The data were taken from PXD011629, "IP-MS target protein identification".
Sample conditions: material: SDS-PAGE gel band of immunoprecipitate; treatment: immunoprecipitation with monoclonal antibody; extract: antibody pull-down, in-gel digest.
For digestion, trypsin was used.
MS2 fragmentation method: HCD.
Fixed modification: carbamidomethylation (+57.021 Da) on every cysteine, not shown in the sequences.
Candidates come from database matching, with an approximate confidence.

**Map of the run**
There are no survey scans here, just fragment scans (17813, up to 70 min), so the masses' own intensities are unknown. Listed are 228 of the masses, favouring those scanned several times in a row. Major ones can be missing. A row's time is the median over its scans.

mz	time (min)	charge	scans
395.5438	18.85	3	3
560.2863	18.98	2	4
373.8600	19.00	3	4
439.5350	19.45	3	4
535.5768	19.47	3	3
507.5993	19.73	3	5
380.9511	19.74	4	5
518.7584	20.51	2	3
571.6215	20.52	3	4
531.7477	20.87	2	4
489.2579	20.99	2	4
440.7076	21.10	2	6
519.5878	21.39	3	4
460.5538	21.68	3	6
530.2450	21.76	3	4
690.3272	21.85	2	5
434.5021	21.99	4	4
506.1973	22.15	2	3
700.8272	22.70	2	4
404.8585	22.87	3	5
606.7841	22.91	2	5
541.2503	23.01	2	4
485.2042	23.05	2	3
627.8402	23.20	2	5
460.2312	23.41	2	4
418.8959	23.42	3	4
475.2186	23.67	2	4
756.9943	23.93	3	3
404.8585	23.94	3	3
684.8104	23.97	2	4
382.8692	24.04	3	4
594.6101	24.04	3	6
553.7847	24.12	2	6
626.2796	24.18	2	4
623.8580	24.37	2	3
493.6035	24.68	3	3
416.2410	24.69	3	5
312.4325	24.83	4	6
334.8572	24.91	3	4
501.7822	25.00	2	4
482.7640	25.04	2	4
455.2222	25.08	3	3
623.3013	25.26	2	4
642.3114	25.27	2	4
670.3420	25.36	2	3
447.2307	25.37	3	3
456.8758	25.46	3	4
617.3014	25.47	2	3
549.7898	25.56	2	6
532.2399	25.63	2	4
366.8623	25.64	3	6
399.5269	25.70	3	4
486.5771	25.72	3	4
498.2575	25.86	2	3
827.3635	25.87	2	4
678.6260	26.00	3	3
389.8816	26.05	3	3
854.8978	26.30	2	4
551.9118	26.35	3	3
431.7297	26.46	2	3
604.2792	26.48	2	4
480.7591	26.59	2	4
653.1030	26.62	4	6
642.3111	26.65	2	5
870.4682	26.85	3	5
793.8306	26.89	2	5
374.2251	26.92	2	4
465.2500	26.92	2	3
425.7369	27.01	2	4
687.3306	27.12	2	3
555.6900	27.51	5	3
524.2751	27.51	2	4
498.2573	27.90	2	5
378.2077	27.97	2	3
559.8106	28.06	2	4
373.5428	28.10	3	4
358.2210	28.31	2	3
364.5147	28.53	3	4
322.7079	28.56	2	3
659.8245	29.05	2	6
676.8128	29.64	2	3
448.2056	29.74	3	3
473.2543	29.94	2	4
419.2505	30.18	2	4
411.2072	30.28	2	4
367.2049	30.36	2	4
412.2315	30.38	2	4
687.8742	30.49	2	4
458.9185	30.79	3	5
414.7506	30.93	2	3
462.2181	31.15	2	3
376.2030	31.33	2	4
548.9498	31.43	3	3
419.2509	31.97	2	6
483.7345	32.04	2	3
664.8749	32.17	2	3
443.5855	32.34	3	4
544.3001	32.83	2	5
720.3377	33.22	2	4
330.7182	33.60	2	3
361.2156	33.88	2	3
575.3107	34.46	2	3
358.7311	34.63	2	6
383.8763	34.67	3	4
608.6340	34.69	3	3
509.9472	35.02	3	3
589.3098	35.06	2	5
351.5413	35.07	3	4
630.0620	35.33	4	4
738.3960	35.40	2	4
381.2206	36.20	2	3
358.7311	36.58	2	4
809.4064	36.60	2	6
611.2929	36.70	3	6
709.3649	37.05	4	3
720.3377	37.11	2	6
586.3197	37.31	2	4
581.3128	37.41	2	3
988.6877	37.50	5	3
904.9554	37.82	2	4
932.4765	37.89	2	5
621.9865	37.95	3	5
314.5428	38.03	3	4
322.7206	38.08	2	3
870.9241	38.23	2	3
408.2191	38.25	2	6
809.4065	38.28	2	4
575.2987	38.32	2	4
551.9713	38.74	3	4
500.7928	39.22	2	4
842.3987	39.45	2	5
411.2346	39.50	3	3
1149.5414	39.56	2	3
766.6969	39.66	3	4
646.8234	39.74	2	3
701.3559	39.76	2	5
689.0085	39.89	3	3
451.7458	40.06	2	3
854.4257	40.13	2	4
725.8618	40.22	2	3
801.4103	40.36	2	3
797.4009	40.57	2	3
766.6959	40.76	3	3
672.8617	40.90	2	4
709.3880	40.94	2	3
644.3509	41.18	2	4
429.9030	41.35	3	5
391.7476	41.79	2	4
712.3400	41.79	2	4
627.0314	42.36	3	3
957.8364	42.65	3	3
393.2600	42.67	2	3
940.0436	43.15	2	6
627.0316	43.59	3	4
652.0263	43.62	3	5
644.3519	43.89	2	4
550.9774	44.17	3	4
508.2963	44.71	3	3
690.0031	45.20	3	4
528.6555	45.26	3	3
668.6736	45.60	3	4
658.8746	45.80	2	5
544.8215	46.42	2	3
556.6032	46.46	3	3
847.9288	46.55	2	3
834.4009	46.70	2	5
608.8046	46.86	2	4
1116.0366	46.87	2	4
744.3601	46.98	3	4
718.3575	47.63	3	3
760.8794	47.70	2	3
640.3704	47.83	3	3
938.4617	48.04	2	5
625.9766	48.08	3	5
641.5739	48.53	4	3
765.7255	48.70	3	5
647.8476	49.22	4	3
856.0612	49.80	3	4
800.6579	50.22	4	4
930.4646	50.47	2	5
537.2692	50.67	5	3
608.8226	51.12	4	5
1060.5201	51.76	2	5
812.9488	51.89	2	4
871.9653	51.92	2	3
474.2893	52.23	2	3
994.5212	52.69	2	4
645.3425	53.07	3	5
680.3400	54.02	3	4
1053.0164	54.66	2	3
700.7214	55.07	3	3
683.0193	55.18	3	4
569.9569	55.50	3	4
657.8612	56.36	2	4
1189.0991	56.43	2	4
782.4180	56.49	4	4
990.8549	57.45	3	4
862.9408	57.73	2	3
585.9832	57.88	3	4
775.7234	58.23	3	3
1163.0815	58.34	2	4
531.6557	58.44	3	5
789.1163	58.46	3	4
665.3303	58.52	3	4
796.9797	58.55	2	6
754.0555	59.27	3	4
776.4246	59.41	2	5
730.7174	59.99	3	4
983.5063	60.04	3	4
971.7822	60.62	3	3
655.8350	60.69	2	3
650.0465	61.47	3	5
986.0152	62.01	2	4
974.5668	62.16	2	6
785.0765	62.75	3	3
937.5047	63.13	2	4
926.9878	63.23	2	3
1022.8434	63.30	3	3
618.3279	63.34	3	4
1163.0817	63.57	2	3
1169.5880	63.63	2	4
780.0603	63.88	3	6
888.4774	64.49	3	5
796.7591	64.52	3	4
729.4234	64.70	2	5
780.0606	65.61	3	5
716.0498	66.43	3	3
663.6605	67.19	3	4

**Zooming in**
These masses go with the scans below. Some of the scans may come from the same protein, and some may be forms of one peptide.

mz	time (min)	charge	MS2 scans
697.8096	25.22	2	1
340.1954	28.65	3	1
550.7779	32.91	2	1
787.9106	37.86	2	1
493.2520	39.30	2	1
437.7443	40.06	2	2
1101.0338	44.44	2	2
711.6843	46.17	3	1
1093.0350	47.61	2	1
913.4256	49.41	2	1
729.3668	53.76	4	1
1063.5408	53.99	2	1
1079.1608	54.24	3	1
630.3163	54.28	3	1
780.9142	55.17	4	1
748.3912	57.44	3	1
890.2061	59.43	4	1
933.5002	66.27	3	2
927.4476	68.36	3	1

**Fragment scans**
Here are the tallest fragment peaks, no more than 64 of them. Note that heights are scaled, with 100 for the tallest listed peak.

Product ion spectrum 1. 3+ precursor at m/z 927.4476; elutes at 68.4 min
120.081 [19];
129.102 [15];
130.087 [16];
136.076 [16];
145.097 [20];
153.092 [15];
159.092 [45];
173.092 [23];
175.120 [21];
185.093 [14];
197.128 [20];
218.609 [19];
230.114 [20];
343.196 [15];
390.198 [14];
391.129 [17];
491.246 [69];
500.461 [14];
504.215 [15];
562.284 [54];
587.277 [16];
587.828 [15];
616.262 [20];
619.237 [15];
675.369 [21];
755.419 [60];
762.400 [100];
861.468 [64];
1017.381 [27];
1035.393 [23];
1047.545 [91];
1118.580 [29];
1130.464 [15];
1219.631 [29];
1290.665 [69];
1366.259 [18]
Peptide call: M(+15.99)QDLDEDATLTQLATAWVSLATGGEK
Confidence: 99%
Protein: Coatomer subunit epsilon (COPE, O14579, Homo sapiens)
Labelled peaks: 390.198 [y4] | 491.246 [y5] | 562.284 [y6] | 675.369 [y7] | 762.400 [y8] | 861.468 [y9] | 1047.545 [y10] | 1118.580 [y11] | 1219.631 [y12] | 1290.665 [y13] | 391.129 [b3] | 504.215 [b4] | 619.237 [b5] | 1035.393 [b9] | 129.102 [y1-H2O] | 130.087 [y1-NH3] | 1017.381 [b9-H2O] | 1130.464 [b10-H2O] | 145.097 [int(AT-CO)] | 173.092 [int(AT)] | 230.114 [int(TQ)] | 343.196 [int(LTQ)] | 159.092 [Imm-W]

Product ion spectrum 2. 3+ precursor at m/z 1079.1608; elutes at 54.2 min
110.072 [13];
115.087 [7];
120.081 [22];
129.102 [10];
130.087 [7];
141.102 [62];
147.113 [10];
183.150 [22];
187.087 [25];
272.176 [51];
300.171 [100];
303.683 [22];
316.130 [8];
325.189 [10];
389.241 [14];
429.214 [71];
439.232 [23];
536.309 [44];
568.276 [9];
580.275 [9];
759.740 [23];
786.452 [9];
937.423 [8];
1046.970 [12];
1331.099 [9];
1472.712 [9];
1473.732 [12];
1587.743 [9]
Peptide call: LWEFPINNEAGFDDDGSEFHEHIFLEK
Confidence: 90%
Protein: Small ribosomal subunit protein mS31 (MRPS31, Q92665, Homo sapiens)
Labelled peaks: 147.113 [y1] | 389.241 [y3] | 536.309 [y4] | 786.452 [y6] | 1472.712 [y12] | 1587.743 [y13] | 1046.970 [y18^2+] | 300.171 [b2] | 429.214 [b3] | 129.102 [y1-H2O] | 130.087 [y1-NH3] | 272.176 [a2] | 316.130 [int(WE)] | 325.189 [int(PIN)] | 439.232 [int(PINN)] | 568.276 [int(PINNE)] | 110.072 [Imm-H] | 120.081 [Imm-F]

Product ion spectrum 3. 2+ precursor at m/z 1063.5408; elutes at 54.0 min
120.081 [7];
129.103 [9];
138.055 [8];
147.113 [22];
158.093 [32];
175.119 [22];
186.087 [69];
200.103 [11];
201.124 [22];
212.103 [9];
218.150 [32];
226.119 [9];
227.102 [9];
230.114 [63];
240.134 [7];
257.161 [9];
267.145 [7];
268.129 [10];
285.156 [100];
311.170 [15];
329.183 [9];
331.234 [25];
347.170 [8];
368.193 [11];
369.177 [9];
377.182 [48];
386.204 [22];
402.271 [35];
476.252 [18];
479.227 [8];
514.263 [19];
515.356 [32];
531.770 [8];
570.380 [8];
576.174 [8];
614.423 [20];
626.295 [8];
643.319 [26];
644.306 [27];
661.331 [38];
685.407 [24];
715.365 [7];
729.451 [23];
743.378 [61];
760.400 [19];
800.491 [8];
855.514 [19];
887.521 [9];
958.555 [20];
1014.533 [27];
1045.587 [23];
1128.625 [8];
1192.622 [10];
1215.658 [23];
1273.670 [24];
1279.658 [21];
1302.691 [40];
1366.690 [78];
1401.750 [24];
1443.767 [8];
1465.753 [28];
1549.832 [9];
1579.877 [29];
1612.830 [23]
Peptide call: NAVTQFVSSM(+15.99)SASADVLALAK
Confidence: 99%
Protein: Cytochrome b-c1 complex subunit Rieske, mitochondrial (UQCRFS1, P47985, Homo sapiens) (or a close relative)
Labelled peaks: 147.113 [y1] | 218.150 [y2] | 331.234 [y3] | 402.271 [y4] | 515.356 [y5] | 614.423 [y6] | 729.451 [y7] | 800.491 [y8] | 887.521 [y9] | 958.555 [y10] | 1045.587 [y11] | 1192.622 [y12] | 1279.658 [y13] | 1366.690 [y14] | 1465.753 [y15] | 1612.830 [y16] | 186.087 [b2] | 285.156 [b3] | 386.204 [b4] | 514.263 [b5] | 661.331 [b6] | 760.400 [b7] | 129.103 [y1-H2O] | 201.124 [y2-NH3] | 1128.625 [y12-CH4SO] | 1215.658 [y13-CH4SO] | 1302.691 [y14-CH4SO] | 267.145 [b3-H2O] | 268.129 [b3-NH3] | 368.193 [b4-H2O] | 369.177 [b4-NH3] | 643.319 [b6-H2O] | 644.306 [b6-NH3] | 743.378 [b7-NH3] | 158.093 [a2] | 257.161 [a3] | 212.103 [int(TQ-H2O)] | 230.114 [int(TQ)] | 311.170 [int(VTQ-H2O)] | 329.183 [int(VTQ)] | 377.182 [int(TQF)] | 476.252 [int(VTQF)] | 120.081 [Imm-F]

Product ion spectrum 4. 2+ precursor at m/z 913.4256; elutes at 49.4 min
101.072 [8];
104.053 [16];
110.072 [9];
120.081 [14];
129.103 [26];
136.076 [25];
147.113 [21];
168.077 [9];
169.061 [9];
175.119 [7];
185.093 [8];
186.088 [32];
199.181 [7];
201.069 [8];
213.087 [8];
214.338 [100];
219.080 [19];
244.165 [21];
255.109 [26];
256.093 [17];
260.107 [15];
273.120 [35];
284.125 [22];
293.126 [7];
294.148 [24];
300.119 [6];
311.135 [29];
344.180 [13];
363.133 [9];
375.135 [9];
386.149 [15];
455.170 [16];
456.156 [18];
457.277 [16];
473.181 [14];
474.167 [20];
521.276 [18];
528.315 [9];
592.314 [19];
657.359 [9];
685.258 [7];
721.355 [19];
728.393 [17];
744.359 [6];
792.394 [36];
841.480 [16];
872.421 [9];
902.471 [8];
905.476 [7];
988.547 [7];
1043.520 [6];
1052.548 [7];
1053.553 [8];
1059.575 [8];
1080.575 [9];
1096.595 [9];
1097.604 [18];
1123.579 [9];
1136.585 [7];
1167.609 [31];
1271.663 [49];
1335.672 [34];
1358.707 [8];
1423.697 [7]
Peptide call: QGSMSPDAFLAEANLM(+15.99)K
Confidence: 99%
Protein: Tyrosine-protein kinase Lck (LCK, P06239, Homo sapiens)
Labelled peaks: 147.113 [y1] | 294.148 [y2] | 521.276 [y4] | 592.314 [y5] | 721.355 [y6] | 792.394 [y7] | 905.476 [y8] | 1052.548 [y9] | 1123.579 [y10] | 1335.672 [y12] | 186.088 [b2] | 273.120 [b3] | 129.103 [y1-H2O] | 457.277 [y4-CH4SO] | 528.315 [y5-CH4SO] | 657.359 [y6-CH4SO] | 728.393 [y7-CH4SO] | 841.480 [y8-CH4SO] | 988.547 [y9-CH4SO] | 1271.663 [y12-CH4SO] | 168.077 [b2-H2O] | 169.061 [b2-NH3] | 255.109 [b3-H2O] | 256.093 [b3-NH3] | 386.149 [b4-H2O] | 473.181 [b5-H2O] | 474.167 [b5-NH3] | 685.258 [b7-H2O] | 101.072 [a1] | 284.125 [int(PDA)] | 300.119 [int(SPD)] | 363.133 [int(GSMS)] | 104.053 [Imm-M] | 120.081 [Imm-F] | 1053.553 [y9 isotope]

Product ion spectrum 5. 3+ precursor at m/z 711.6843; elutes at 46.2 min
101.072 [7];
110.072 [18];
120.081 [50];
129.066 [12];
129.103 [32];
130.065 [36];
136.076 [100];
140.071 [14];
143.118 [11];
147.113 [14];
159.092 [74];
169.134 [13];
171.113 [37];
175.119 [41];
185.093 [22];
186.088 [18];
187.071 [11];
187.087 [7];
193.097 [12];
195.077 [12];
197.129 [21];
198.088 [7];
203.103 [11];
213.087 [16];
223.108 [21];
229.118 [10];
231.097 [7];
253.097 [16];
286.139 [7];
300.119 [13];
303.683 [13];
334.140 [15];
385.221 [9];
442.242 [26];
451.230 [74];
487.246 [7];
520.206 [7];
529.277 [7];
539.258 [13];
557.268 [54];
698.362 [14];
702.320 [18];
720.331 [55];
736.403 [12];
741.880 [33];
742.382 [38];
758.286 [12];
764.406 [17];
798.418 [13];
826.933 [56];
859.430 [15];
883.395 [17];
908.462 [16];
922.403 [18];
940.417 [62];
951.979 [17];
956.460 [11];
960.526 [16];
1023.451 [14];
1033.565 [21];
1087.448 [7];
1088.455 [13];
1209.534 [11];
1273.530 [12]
Peptide call: ETSYGLSFFKPRPGN(+0.98)FER
Confidence: 98%
Protein: Sorting and assembly machinery component 50 homolog (SAMM50, Q9Y512, Homo sapiens)
Labelled peaks: 175.119 [y1] | 451.230 [y3] | 720.331 [y6] | 487.246 [y8^2+] | 698.362 [y11^2+] | 741.880 [y12^2+] | 798.418 [y13^2+] | 826.933 [y14^2+] | 908.462 [y15^2+] | 951.979 [y16^2+] | 231.097 [b2] | 702.320 [y6-H2O] | 956.460 [y8-NH3] | 213.087 [b2-H2O] | 300.119 [b3-H2O] | 520.206 [b5-H2O] | 203.103 [a2] | 120.081 [Imm-F] | 136.076 [Imm-Y] | 742.382 [y12^2+ isotope]

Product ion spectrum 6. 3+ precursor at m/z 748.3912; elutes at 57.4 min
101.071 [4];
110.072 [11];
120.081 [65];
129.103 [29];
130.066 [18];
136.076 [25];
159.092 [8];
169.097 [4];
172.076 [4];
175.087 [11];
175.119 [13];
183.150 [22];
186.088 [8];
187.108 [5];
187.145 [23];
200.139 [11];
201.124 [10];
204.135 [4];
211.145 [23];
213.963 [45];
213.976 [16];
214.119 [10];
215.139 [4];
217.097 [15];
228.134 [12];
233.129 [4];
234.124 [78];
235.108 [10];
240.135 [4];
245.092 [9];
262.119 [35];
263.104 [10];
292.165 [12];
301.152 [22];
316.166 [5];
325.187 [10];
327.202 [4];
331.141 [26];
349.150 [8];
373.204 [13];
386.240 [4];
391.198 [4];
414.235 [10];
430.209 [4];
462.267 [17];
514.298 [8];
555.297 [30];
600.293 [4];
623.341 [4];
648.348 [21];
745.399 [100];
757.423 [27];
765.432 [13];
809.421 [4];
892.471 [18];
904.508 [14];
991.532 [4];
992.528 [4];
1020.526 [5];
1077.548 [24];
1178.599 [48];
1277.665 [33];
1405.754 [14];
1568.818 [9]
Peptide call: NFSVNLYKVTGQFPWSSLR
Confidence: 99%
Protein: Sorting and assembly machinery component 50 homolog (SAMM50, Q9Y512, Homo sapiens)
Labelled peaks: 175.119 [y1] | 462.267 [y4] | 648.348 [y5] | 745.399 [y6] | 373.204 [y6^2+] | 892.471 [y7] | 1020.526 [y8] | 1077.548 [y9] | 1178.599 [y10] | 1277.665 [y11] | 1405.754 [y12] | 1568.818 [y13] | 991.532 [y17^2+] | 262.119 [b2] | 349.150 [b3] | 316.166 [y5-NH3^2+] | 245.092 [b2-NH3] | 331.141 [b3-H2O] | 430.209 [b4-H2O] | 234.124 [a2] | 169.097 [int(SV-H2O)] | 186.088 [int(GQ)] | 187.108 [int(SV)] | 200.139 [int(NL-CO)] | 201.124 [int(VT)] | 214.119 [int(VN)] | 217.097 [int(FS-H2O)] | 228.134 [int(NL)] | 235.108 [int(FS)] | 292.165 [int(YK)] | 301.152 [int(SVN)] | 327.202 [int(VNL)] | 386.240 [int(KVTG)] | 391.198 [int(NLY)] | 414.235 [int(SVNL)] | 101.071 [Imm-Q] | 120.081 [Imm-F] | 136.076 [Imm-Y] | 159.092 [Imm-W]

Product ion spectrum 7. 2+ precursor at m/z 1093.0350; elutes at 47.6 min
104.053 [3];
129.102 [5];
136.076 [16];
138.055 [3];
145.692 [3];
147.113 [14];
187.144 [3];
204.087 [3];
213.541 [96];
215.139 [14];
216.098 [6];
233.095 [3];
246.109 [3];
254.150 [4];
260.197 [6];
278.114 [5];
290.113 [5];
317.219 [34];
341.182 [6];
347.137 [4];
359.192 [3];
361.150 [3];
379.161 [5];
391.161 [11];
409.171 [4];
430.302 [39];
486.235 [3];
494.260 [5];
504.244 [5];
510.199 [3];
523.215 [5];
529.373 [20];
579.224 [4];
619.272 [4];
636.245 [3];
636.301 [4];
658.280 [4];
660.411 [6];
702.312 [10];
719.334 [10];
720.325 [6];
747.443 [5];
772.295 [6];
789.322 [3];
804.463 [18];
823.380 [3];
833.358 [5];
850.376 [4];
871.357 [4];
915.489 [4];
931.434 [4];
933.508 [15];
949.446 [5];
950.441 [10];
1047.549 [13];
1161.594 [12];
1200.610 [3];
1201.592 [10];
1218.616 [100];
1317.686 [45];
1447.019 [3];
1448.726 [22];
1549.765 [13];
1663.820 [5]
Peptide call: LTGSYNTMVGNNEGSMVLGLK
Confidence: 90%
Alternatives: LTGSYNTMVGNNEGSMVLGIK (10%)
Protein: Sorting and assembly machinery component 50 homolog (SAMM50, Q9Y512, Homo sapiens) (or a close relative)
Labelled peaks for the first candidate: 147.113 [y1] | 260.197 [y2] | 317.219 [y3] | 430.302 [y4] | 529.373 [y5] | 660.411 [y6] | 747.443 [y7] | 804.463 [y8] | 933.508 [y9] | 1047.549 [y10] | 1161.594 [y11] | 1218.616 [y12] | 1317.686 [y13] | 1448.726 [y14] | 1549.765 [y15] | 1663.820 [y16] | 215.139 [b2] | 359.192 [b4] | 636.301 [b6] | 129.102 [y1-H2O] | 915.489 [y9-H2O] | 1200.610 [y12-H2O] | 1201.592 [y12-NH3] | 254.150 [b3-H2O] | 341.182 [b4-H2O] | 504.244 [b5-H2O] | 619.272 [b6-NH3] | 719.334 [b7-H2O] | 720.325 [b7-NH3] | 850.376 [b8-H2O] | 949.446 [b9-H2O] | 187.144 [a2] | 216.098 [int(NT)] | 233.095 [int(TM)] | 246.109 [int(TGS)] | 278.114 [int(YN)] | 347.137 [int(NTM)] | 361.150 [int(YNT-H2O)] | 379.161 [int(YNT)] | 409.171 [int(TGSY)] | 510.199 [int(YNTM)] | 104.053 [Imm-M] | 136.076 [Imm-Y]

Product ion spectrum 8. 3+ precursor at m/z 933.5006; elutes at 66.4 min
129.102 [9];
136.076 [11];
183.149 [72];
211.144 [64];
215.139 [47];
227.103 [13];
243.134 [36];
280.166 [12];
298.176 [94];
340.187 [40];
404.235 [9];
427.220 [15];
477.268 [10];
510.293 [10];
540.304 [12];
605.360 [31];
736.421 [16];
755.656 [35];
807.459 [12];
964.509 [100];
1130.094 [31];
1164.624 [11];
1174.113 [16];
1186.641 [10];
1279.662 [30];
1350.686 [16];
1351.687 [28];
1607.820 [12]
Peptide call: IEPLSPELVAAASAVADSLPFDKQTTK
Confidence: 90%
Protein: Small ribosomal subunit protein mS31 (MRPS31, Q92665, Homo sapiens)
Labelled peaks: 477.268 [y4] | 605.360 [y5] | 964.509 [y8] | 1164.624 [y10] | 1279.662 [y11] | 1350.686 [y12] | 1607.820 [y15] | 1130.094 [y22^2+] | 243.134 [b2] | 340.187 [b3] | 540.304 [b5] | 129.102 [y1-H2O] | 215.139 [a2] | 183.149 [int(PL-CO)] | 211.144 [int(PL)] | 227.103 [int(EP)] | 280.166 [int(PLS-H2O)] | 298.176 [int(PLS)] | 427.220 [int(EPLS)] | 510.293 [int(PELVA)]

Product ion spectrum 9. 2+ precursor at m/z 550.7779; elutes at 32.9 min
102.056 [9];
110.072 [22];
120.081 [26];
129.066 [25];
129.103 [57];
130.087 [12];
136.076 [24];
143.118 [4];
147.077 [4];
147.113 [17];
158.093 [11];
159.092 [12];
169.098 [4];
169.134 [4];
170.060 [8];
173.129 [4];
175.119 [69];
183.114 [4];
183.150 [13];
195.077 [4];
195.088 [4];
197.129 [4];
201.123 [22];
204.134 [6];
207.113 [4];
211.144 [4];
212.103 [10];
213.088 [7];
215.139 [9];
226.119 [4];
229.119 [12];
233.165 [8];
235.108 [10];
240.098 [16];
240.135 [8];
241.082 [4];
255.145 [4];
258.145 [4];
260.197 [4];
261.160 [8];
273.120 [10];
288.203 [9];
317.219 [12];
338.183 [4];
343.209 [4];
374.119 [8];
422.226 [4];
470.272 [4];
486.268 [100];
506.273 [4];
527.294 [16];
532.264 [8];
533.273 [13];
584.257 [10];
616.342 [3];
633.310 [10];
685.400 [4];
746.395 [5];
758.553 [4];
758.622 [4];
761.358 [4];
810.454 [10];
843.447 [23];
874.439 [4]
Peptide call: EQPLDEELK
Confidence: 90%
Protein: Sodium/potassium-transporting ATPase subunit alpha-1 (ATP1A1, P05023, Homo sapiens)
Labelled peaks: 147.113 [y1] | 260.197 [y2] | 633.310 [y5] | 746.395 [y6] | 843.447 [y7] | 422.226 [y7^2+] | 129.103 [y1-H2O] | 130.087 [y1-NH3] | 240.098 [b2-H2O] | 241.082 [b2-NH3] | 102.056 [a1]

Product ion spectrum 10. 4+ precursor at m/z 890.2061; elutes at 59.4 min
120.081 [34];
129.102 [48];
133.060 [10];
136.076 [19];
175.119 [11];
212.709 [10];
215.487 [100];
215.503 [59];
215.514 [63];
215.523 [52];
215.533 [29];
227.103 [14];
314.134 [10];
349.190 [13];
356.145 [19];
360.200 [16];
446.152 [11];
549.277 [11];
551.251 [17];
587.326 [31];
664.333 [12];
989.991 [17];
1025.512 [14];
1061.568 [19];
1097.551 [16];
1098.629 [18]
Peptide call: not identified

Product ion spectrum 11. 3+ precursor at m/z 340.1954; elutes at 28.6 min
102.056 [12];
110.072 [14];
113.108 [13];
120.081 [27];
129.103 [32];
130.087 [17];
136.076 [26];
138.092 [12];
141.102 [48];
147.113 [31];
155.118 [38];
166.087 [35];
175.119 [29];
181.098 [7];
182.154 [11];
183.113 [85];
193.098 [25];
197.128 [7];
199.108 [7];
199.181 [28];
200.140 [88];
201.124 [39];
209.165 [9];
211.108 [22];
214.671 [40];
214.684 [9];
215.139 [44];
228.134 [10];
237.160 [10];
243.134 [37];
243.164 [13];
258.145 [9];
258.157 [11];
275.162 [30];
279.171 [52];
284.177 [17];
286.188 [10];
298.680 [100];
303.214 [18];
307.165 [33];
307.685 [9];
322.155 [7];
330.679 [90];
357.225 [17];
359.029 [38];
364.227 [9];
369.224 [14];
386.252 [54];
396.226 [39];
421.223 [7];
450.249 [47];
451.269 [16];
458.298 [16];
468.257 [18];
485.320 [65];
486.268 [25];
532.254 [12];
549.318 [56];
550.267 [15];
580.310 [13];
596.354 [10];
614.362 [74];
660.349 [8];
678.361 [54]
Peptide call: NLIEVM(+15.99)RK
Confidence: 99%
Protein: Sorting and assembly machinery component 50 homolog (SAMM50, Q9Y512, Homo sapiens)
Labelled peaks: 147.113 [y1] | 303.214 [y2] | 450.249 [y3] | 549.318 [y4] | 275.162 [y4^2+] | 678.361 [y5] | 396.226 [y6^2+] | 228.134 [b2] | 129.103 [y1-H2O] | 130.087 [y1-NH3] | 286.188 [y2-NH3] | 386.252 [y3-CH4SO] | 485.320 [y4-CH4SO] | 243.164 [y4-CH4SO^2+] | 614.362 [y5-CH4SO] | 660.349 [y5-H2O] | 330.679 [y5-H2O^2+] | 364.227 [y6-CH4SO^2+] | 211.108 [b2-NH3] | 200.140 [a2] | 532.254 [int(EVM(+15.99)R)] | 102.056 [Imm-E]

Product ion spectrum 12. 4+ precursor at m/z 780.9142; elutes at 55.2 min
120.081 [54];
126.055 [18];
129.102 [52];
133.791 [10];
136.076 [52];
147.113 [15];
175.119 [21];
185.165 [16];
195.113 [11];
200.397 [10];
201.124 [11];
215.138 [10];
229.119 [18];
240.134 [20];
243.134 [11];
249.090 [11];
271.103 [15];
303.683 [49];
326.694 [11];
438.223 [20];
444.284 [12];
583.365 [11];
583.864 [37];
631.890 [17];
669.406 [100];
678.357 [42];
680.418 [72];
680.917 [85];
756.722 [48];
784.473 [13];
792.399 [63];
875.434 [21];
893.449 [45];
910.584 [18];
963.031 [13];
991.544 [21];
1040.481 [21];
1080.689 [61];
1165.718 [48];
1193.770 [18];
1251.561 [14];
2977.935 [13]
Peptide call: RLTGSYNTM(+15.99)VGNNEGSMVLGLKLPNLLGR
Confidence: 90%
Protein: Sorting and assembly machinery component 50 homolog (SAMM50, Q9Y512, Homo sapiens)
Labelled peaks: 175.119 [y1] | 669.406 [y6] | 910.584 [y8] | 1080.689 [y10] | 1193.770 [y11] | 784.473 [y15^2+] | 963.031 [y18^2+] | 991.544 [y19^2+] | 678.357 [b6] | 792.399 [b7] | 893.449 [b8] | 1040.481 [b9] | 326.694 [y6-NH3^2+] | 875.434 [b8-H2O] | 438.223 [b8-H2O^2+] | 215.138 [int(LT)] | 249.090 [int(TM(+15.99))] | 136.076 [Imm-Y]

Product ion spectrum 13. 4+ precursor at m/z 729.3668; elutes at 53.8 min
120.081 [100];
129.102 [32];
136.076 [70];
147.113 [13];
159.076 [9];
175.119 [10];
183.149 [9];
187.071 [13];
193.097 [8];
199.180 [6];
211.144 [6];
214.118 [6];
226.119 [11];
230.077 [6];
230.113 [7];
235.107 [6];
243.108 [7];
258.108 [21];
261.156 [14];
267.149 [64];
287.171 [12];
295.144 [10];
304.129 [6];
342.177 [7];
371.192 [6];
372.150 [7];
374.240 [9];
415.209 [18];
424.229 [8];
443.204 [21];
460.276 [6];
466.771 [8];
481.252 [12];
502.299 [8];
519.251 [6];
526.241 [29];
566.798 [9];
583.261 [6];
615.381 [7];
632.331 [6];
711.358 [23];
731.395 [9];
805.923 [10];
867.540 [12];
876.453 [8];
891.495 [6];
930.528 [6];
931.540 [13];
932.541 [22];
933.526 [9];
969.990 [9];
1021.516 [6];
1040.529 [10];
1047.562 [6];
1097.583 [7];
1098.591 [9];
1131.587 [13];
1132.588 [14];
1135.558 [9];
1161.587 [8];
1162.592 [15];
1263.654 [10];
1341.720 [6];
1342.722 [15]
Peptide call: VNQELAGYTGGDVSFIKEDFELQLNK
Confidence: 90%
Protein: Sorting and assembly machinery component 50 homolog (SAMM50, Q9Y512, Homo sapiens)
Labelled peaks: 147.113 [y1] | 261.156 [y2] | 374.240 [y3] | 502.299 [y4] | 615.381 [y5] | 891.495 [y7] | 1135.558 [y9] | 1263.654 [y10] | 632.331 [y10^2+] | 805.923 [y13^2+] | 969.990 [y17^2+] | 214.118 [b2] | 342.177 [b3] | 129.102 [y1-H2O] | 230.077 [int(GGD)] | 371.192 [int(QEL)] | 372.150 [int(NQE)] | 120.081 [Imm-F] | 136.076 [Imm-Y]

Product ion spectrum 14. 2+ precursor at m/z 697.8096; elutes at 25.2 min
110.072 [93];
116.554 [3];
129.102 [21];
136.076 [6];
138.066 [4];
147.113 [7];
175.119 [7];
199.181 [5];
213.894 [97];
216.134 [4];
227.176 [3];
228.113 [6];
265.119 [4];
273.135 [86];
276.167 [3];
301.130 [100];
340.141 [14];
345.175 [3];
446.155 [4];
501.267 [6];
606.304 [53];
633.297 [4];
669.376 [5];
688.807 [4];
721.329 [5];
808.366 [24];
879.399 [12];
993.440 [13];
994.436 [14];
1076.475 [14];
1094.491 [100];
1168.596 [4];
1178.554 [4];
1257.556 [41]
Peptide call: HYTNASDGLCTR
Confidence: 99%
Protein: Tyrosine-protein kinase Lck (LCK, P06239, Homo sapiens)
Labelled peaks: 175.119 [y1] | 276.167 [y2] | 606.304 [y5] | 721.329 [y6] | 808.366 [y7] | 879.399 [y8] | 993.440 [y9] | 1094.491 [y10] | 1257.556 [y11] | 301.130 [b2] | 1076.475 [y10-H2O] | 273.135 [a2] | 688.807 [precursor-H2O^2+] | 265.119 [int(YT)] | 110.072 [Imm-H] | 136.076 [Imm-Y] | 994.436 [y9 isotope]

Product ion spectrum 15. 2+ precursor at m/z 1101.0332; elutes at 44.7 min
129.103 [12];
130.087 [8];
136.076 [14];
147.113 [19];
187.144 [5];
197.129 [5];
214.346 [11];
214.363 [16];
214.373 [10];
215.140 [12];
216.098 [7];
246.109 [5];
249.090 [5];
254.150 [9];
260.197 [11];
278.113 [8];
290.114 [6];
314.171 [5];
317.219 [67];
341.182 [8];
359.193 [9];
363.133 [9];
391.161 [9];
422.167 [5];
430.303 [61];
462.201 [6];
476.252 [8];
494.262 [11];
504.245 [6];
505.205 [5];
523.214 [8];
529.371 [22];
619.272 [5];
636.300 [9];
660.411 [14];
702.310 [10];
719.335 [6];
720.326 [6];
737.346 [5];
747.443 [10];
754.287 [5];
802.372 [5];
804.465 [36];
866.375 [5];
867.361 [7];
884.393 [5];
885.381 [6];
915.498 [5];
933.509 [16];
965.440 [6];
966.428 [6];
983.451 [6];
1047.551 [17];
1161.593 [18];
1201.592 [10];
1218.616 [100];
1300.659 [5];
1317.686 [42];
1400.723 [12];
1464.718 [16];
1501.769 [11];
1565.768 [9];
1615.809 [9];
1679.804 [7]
Against scan 7, the neutral mass is about 16.00 Da heavier. The peaks in common include that scan's y6, y7, y8, y9, y10, y11, y12 and y13. Shifted by that mass: scan 7's y14 to 1464.718, y15 to 1565.768, y16 to 1679.804.
Peptide call: LTGSYNTM(+15.99)VGNNEGSMVLGLK
Confidence: 90%
Alternatives: LTGSYNTM(+15.99)VGNNEGSMVLGIK (10%)
Protein: Sorting and assembly machinery component 50 homolog (SAMM50, Q9Y512, Homo sapiens) (or a close relative)
Labelled peaks for the first candidate: 147.113 [y1] | 260.197 [y2] | 317.219 [y3] | 430.303 [y4] | 529.371 [y5] | 660.411 [y6] | 747.443 [y7] | 804.465 [y8] | 933.509 [y9] | 1047.551 [y10] | 1161.593 [y11] | 1218.616 [y12] | 1317.686 [y13] | 1464.718 [y14] | 1565.768 [y15] | 1679.804 [y16] | 215.140 [b2] | 359.193 [b4] | 636.300 [b6] | 737.346 [b7] | 983.451 [b9] | 129.103 [y1-H2O] | 130.087 [y1-NH3] | 915.498 [y9-H2O] | 1201.592 [y12-NH3] | 1300.659 [y13-NH3] | 1400.723 [y14-CH4SO] | 1501.769 [y15-CH4SO] | 1615.809 [y16-CH4SO] | 197.129 [b2-H2O] | 254.150 [b3-H2O] | 341.182 [b4-H2O] | 504.245 [b5-H2O] | 619.272 [b6-NH3] | 719.335 [b7-H2O] | 720.326 [b7-NH3] | 866.375 [b8-H2O] | 867.361 [b8-NH3] | 966.428 [b9-NH3] | 187.144 [a2] | 216.098 [int(NT)] | 246.109 [int(TGS)] | 249.090 [int(TM(+15.99))] | 278.113 [int(YN)] | 363.133 [int(NTM(+15.99))] | 422.167 [int(GSYN)] | 462.201 [int(NTM(+15.99)V)] | 136.076 [Imm-Y]

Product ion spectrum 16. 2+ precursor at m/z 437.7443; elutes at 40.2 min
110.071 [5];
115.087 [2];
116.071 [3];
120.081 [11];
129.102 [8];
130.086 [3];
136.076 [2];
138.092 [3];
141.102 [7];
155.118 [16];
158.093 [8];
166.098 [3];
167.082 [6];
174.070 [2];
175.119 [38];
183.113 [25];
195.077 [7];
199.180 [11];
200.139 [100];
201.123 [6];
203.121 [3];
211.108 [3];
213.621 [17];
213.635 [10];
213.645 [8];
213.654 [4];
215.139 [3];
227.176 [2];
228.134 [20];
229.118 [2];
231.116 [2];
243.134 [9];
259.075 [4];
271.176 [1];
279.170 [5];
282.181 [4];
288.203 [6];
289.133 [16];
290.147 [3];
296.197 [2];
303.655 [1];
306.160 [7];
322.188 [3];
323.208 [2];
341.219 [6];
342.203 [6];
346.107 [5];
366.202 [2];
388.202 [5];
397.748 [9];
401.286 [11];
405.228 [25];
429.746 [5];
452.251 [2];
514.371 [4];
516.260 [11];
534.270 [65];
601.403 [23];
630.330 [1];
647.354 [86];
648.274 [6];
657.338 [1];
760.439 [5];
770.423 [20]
Compared with scan 11, the neutral mass is about 144.09 Da lighter. Recurring here: that scan's b2. Shifted by that mass: that scan's y3 to 306.160 (y2 here), y4 to 405.228 (y3 here), y5 to 534.270 (y4 here).
Peptide call: NLIEVMR
Confidence: 99%
Protein: Sorting and assembly machinery component 50 homolog (SAMM50, Q9Y512, Homo sapiens)
Labelled peaks: 175.119 [y1] | 306.160 [y2] | 405.228 [y3] | 534.270 [y4] | 647.354 [y5] | 760.439 [y6] | 228.134 [b2] | 341.219 [b3] | 158.093 [y1-NH3] | 289.133 [y2-NH3] | 388.202 [y3-NH3] | 516.260 [y4-H2O] | 630.330 [y5-NH3] | 211.108 [b2-NH3] | 323.208 [b3-H2O] | 452.251 [b4-H2O] | 200.139 [a2] | 199.180 [int(LI-CO)] | 201.123 [int(EV-CO)] | 203.121 [int(VM-CO)] | 215.139 [int(IE-CO)] | 227.176 [int(LI)] | 229.118 [int(EV)] | 231.116 [int(VM)] | 243.134 [int(IE)] | 342.203 [int(IEV)]

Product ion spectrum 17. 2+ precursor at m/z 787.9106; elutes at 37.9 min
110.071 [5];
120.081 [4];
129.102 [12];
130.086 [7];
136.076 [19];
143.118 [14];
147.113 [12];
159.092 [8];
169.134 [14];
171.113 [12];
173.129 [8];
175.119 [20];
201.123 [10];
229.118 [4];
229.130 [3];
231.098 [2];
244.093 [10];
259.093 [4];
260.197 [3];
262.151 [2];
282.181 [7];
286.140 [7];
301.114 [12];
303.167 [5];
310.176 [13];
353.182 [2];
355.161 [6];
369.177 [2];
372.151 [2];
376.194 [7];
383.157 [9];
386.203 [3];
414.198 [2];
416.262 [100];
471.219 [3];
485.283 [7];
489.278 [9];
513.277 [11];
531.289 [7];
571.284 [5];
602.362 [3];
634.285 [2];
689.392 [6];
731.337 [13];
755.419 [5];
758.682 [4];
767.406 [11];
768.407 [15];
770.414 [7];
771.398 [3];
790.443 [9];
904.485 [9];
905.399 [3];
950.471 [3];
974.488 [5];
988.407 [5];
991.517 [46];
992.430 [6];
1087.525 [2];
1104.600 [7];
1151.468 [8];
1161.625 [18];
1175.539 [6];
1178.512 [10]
Peptide call: AVDQGISNTSLLNSR
Confidence: 99%
Protein: Mitochondrial fission regulator 2 (MTFR2, Q6P444, Homo sapiens)
Labelled peaks: 175.119 [y1] | 262.151 [y2] | 376.194 [y3] | 489.278 [y4] | 602.362 [y5] | 689.392 [y6] | 790.443 [y7] | 904.485 [y8] | 991.517 [y9] | 1104.600 [y10] | 1161.625 [y11] | 171.113 [b2] | 286.140 [b3] | 414.198 [b4] | 471.219 [b5] | 974.488 [y9-NH3] | 143.118 [a2] | 386.203 [a4] | 301.114 [int(DQG)]

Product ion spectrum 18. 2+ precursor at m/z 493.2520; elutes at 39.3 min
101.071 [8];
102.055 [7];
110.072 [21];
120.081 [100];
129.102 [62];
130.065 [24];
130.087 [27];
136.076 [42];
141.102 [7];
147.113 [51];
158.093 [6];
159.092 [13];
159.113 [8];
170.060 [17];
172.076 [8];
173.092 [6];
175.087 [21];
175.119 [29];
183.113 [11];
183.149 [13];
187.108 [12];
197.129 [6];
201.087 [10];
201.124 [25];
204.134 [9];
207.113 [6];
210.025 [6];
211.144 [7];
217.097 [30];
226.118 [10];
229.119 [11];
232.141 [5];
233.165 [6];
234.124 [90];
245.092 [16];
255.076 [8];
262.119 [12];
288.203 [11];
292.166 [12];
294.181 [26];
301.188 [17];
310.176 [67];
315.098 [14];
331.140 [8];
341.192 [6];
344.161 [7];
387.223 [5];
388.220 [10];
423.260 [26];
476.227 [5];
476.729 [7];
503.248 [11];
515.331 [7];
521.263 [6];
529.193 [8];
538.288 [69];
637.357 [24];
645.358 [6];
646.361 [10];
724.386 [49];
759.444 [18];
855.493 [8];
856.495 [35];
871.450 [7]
Peptide call: NFSVN(+0.98)LYK
Confidence: 99%
Protein: Sorting and assembly machinery component 50 homolog (SAMM50, Q9Y512, Homo sapiens)
Labelled peaks: 147.113 [y1] | 310.176 [y2] | 423.260 [y3] | 538.288 [y4] | 637.357 [y5] | 724.386 [y6] | 871.450 [y7] | 262.119 [b2] | 129.102 [y1-H2O] | 130.087 [y1-NH3] | 292.166 [y2-H2O] | 521.263 [y4-NH3] | 245.092 [b2-NH3] | 331.140 [b3-H2O] | 234.124 [a2] | 159.113 [int(SV-CO)] | 187.108 [int(SV)] | 201.124 [int(N(+0.98)L-CO)] | 229.119 [int(N(+0.98)L)] | 120.081 [Imm-F] | 136.076 [Imm-Y]

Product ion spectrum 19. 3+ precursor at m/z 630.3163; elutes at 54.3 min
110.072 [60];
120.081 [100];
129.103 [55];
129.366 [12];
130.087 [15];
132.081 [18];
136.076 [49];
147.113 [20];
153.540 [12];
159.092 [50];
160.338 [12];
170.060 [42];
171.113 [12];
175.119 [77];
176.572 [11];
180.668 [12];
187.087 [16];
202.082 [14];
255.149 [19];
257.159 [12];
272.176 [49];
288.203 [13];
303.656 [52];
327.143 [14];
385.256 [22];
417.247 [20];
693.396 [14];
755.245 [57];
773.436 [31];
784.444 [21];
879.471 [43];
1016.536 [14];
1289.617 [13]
Peptide call: WLSNVDGTHWLEYIR
Confidence: 90%
Protein: Phosphatidylinositol-3-phosphate phosphatase MTMR1 (MTMR1, Q13613, Homo sapiens)
Labelled peaks: 175.119 [y1] | 288.203 [y2] | 693.396 [y5] | 879.471 [y6] | 1016.536 [y7] | 1289.617 [y10] | 272.176 [a2] | 110.072 [Imm-H] | 136.076 [Imm-Y] | 159.092 [Imm-W]

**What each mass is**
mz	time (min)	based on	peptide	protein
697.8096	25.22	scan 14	HYTNASDGLCTR	LCK
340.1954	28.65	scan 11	NLIEVM(+15.99)RK	SAMM50
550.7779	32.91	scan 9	EQPLDEELK	ATP1A1
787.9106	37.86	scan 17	AVDQGISNTSLLNSR	MTFR2
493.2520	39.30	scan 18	NFSVN(+0.98)LYK	SAMM50
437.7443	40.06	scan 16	NLIEVMR	SAMM50
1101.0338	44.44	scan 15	LTGSYNTM(+15.99)VGNNEGSMVLGLK	SAMM50 (or a close relative)
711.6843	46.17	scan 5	ETSYGLSFFKPRPGN(+0.98)FER	SAMM50
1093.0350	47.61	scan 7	LTGSYNTMVGNNEGSMVLGLK	SAMM50 (or a close relative)
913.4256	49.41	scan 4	QGSMSPDAFLAEANLM(+15.99)K	LCK
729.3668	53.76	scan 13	VNQELAGYTGGDVSFIKEDFELQLNK	SAMM50
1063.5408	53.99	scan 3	NAVTQFVSSM(+15.99)SASADVLALAK	UQCRFS1 (or a close relative)
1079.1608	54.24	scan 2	LWEFPINNEAGFDDDGSEFHEHIFLEK	MRPS31
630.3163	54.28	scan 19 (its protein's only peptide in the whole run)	WLSNVDGTHWLEYIR	MTMR1 (rests on one peptide)
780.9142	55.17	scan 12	RLTGSYNTM(+15.99)VGNNEGSMVLGLKLPNLLGR	SAMM50
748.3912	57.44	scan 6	NFSVNLYKVTGQFPWSSLR	SAMM50
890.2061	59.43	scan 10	unassigned	-
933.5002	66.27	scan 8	IEPLSPELVAAASAVADSLPFDKQTTK	MRPS31
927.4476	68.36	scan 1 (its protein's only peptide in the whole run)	M(+15.99)QDLDEDATLTQLATAWVSLATGGEK	COPE (rests on one peptide)

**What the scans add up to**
- Scans 2 and 8: 2 peptides of Small ribosomal subunit protein mS31 (MRPS31, Q92665, Homo sapiens). These scans cover residues 148-174 and 310-336 of its 395 residues.
- Scans 4 and 14: 2 peptides of Tyrosine-protein kinase Lck (LCK, P06239, Homo sapiens). These scans cover residues 208-219 and 277-293 of its 509 residues.
- Scans 5, 6, 7, 11, 12, 13, 15, 16 and 18: 8 peptides of Sorting and assembly machinery component 50 homolog (SAMM50, Q9Y512, Homo sapiens). These scans cover residues 75-82, 127-155, 169-205 and 281-306 of its 469 residues. 1 of the peptides could also come from a close relative.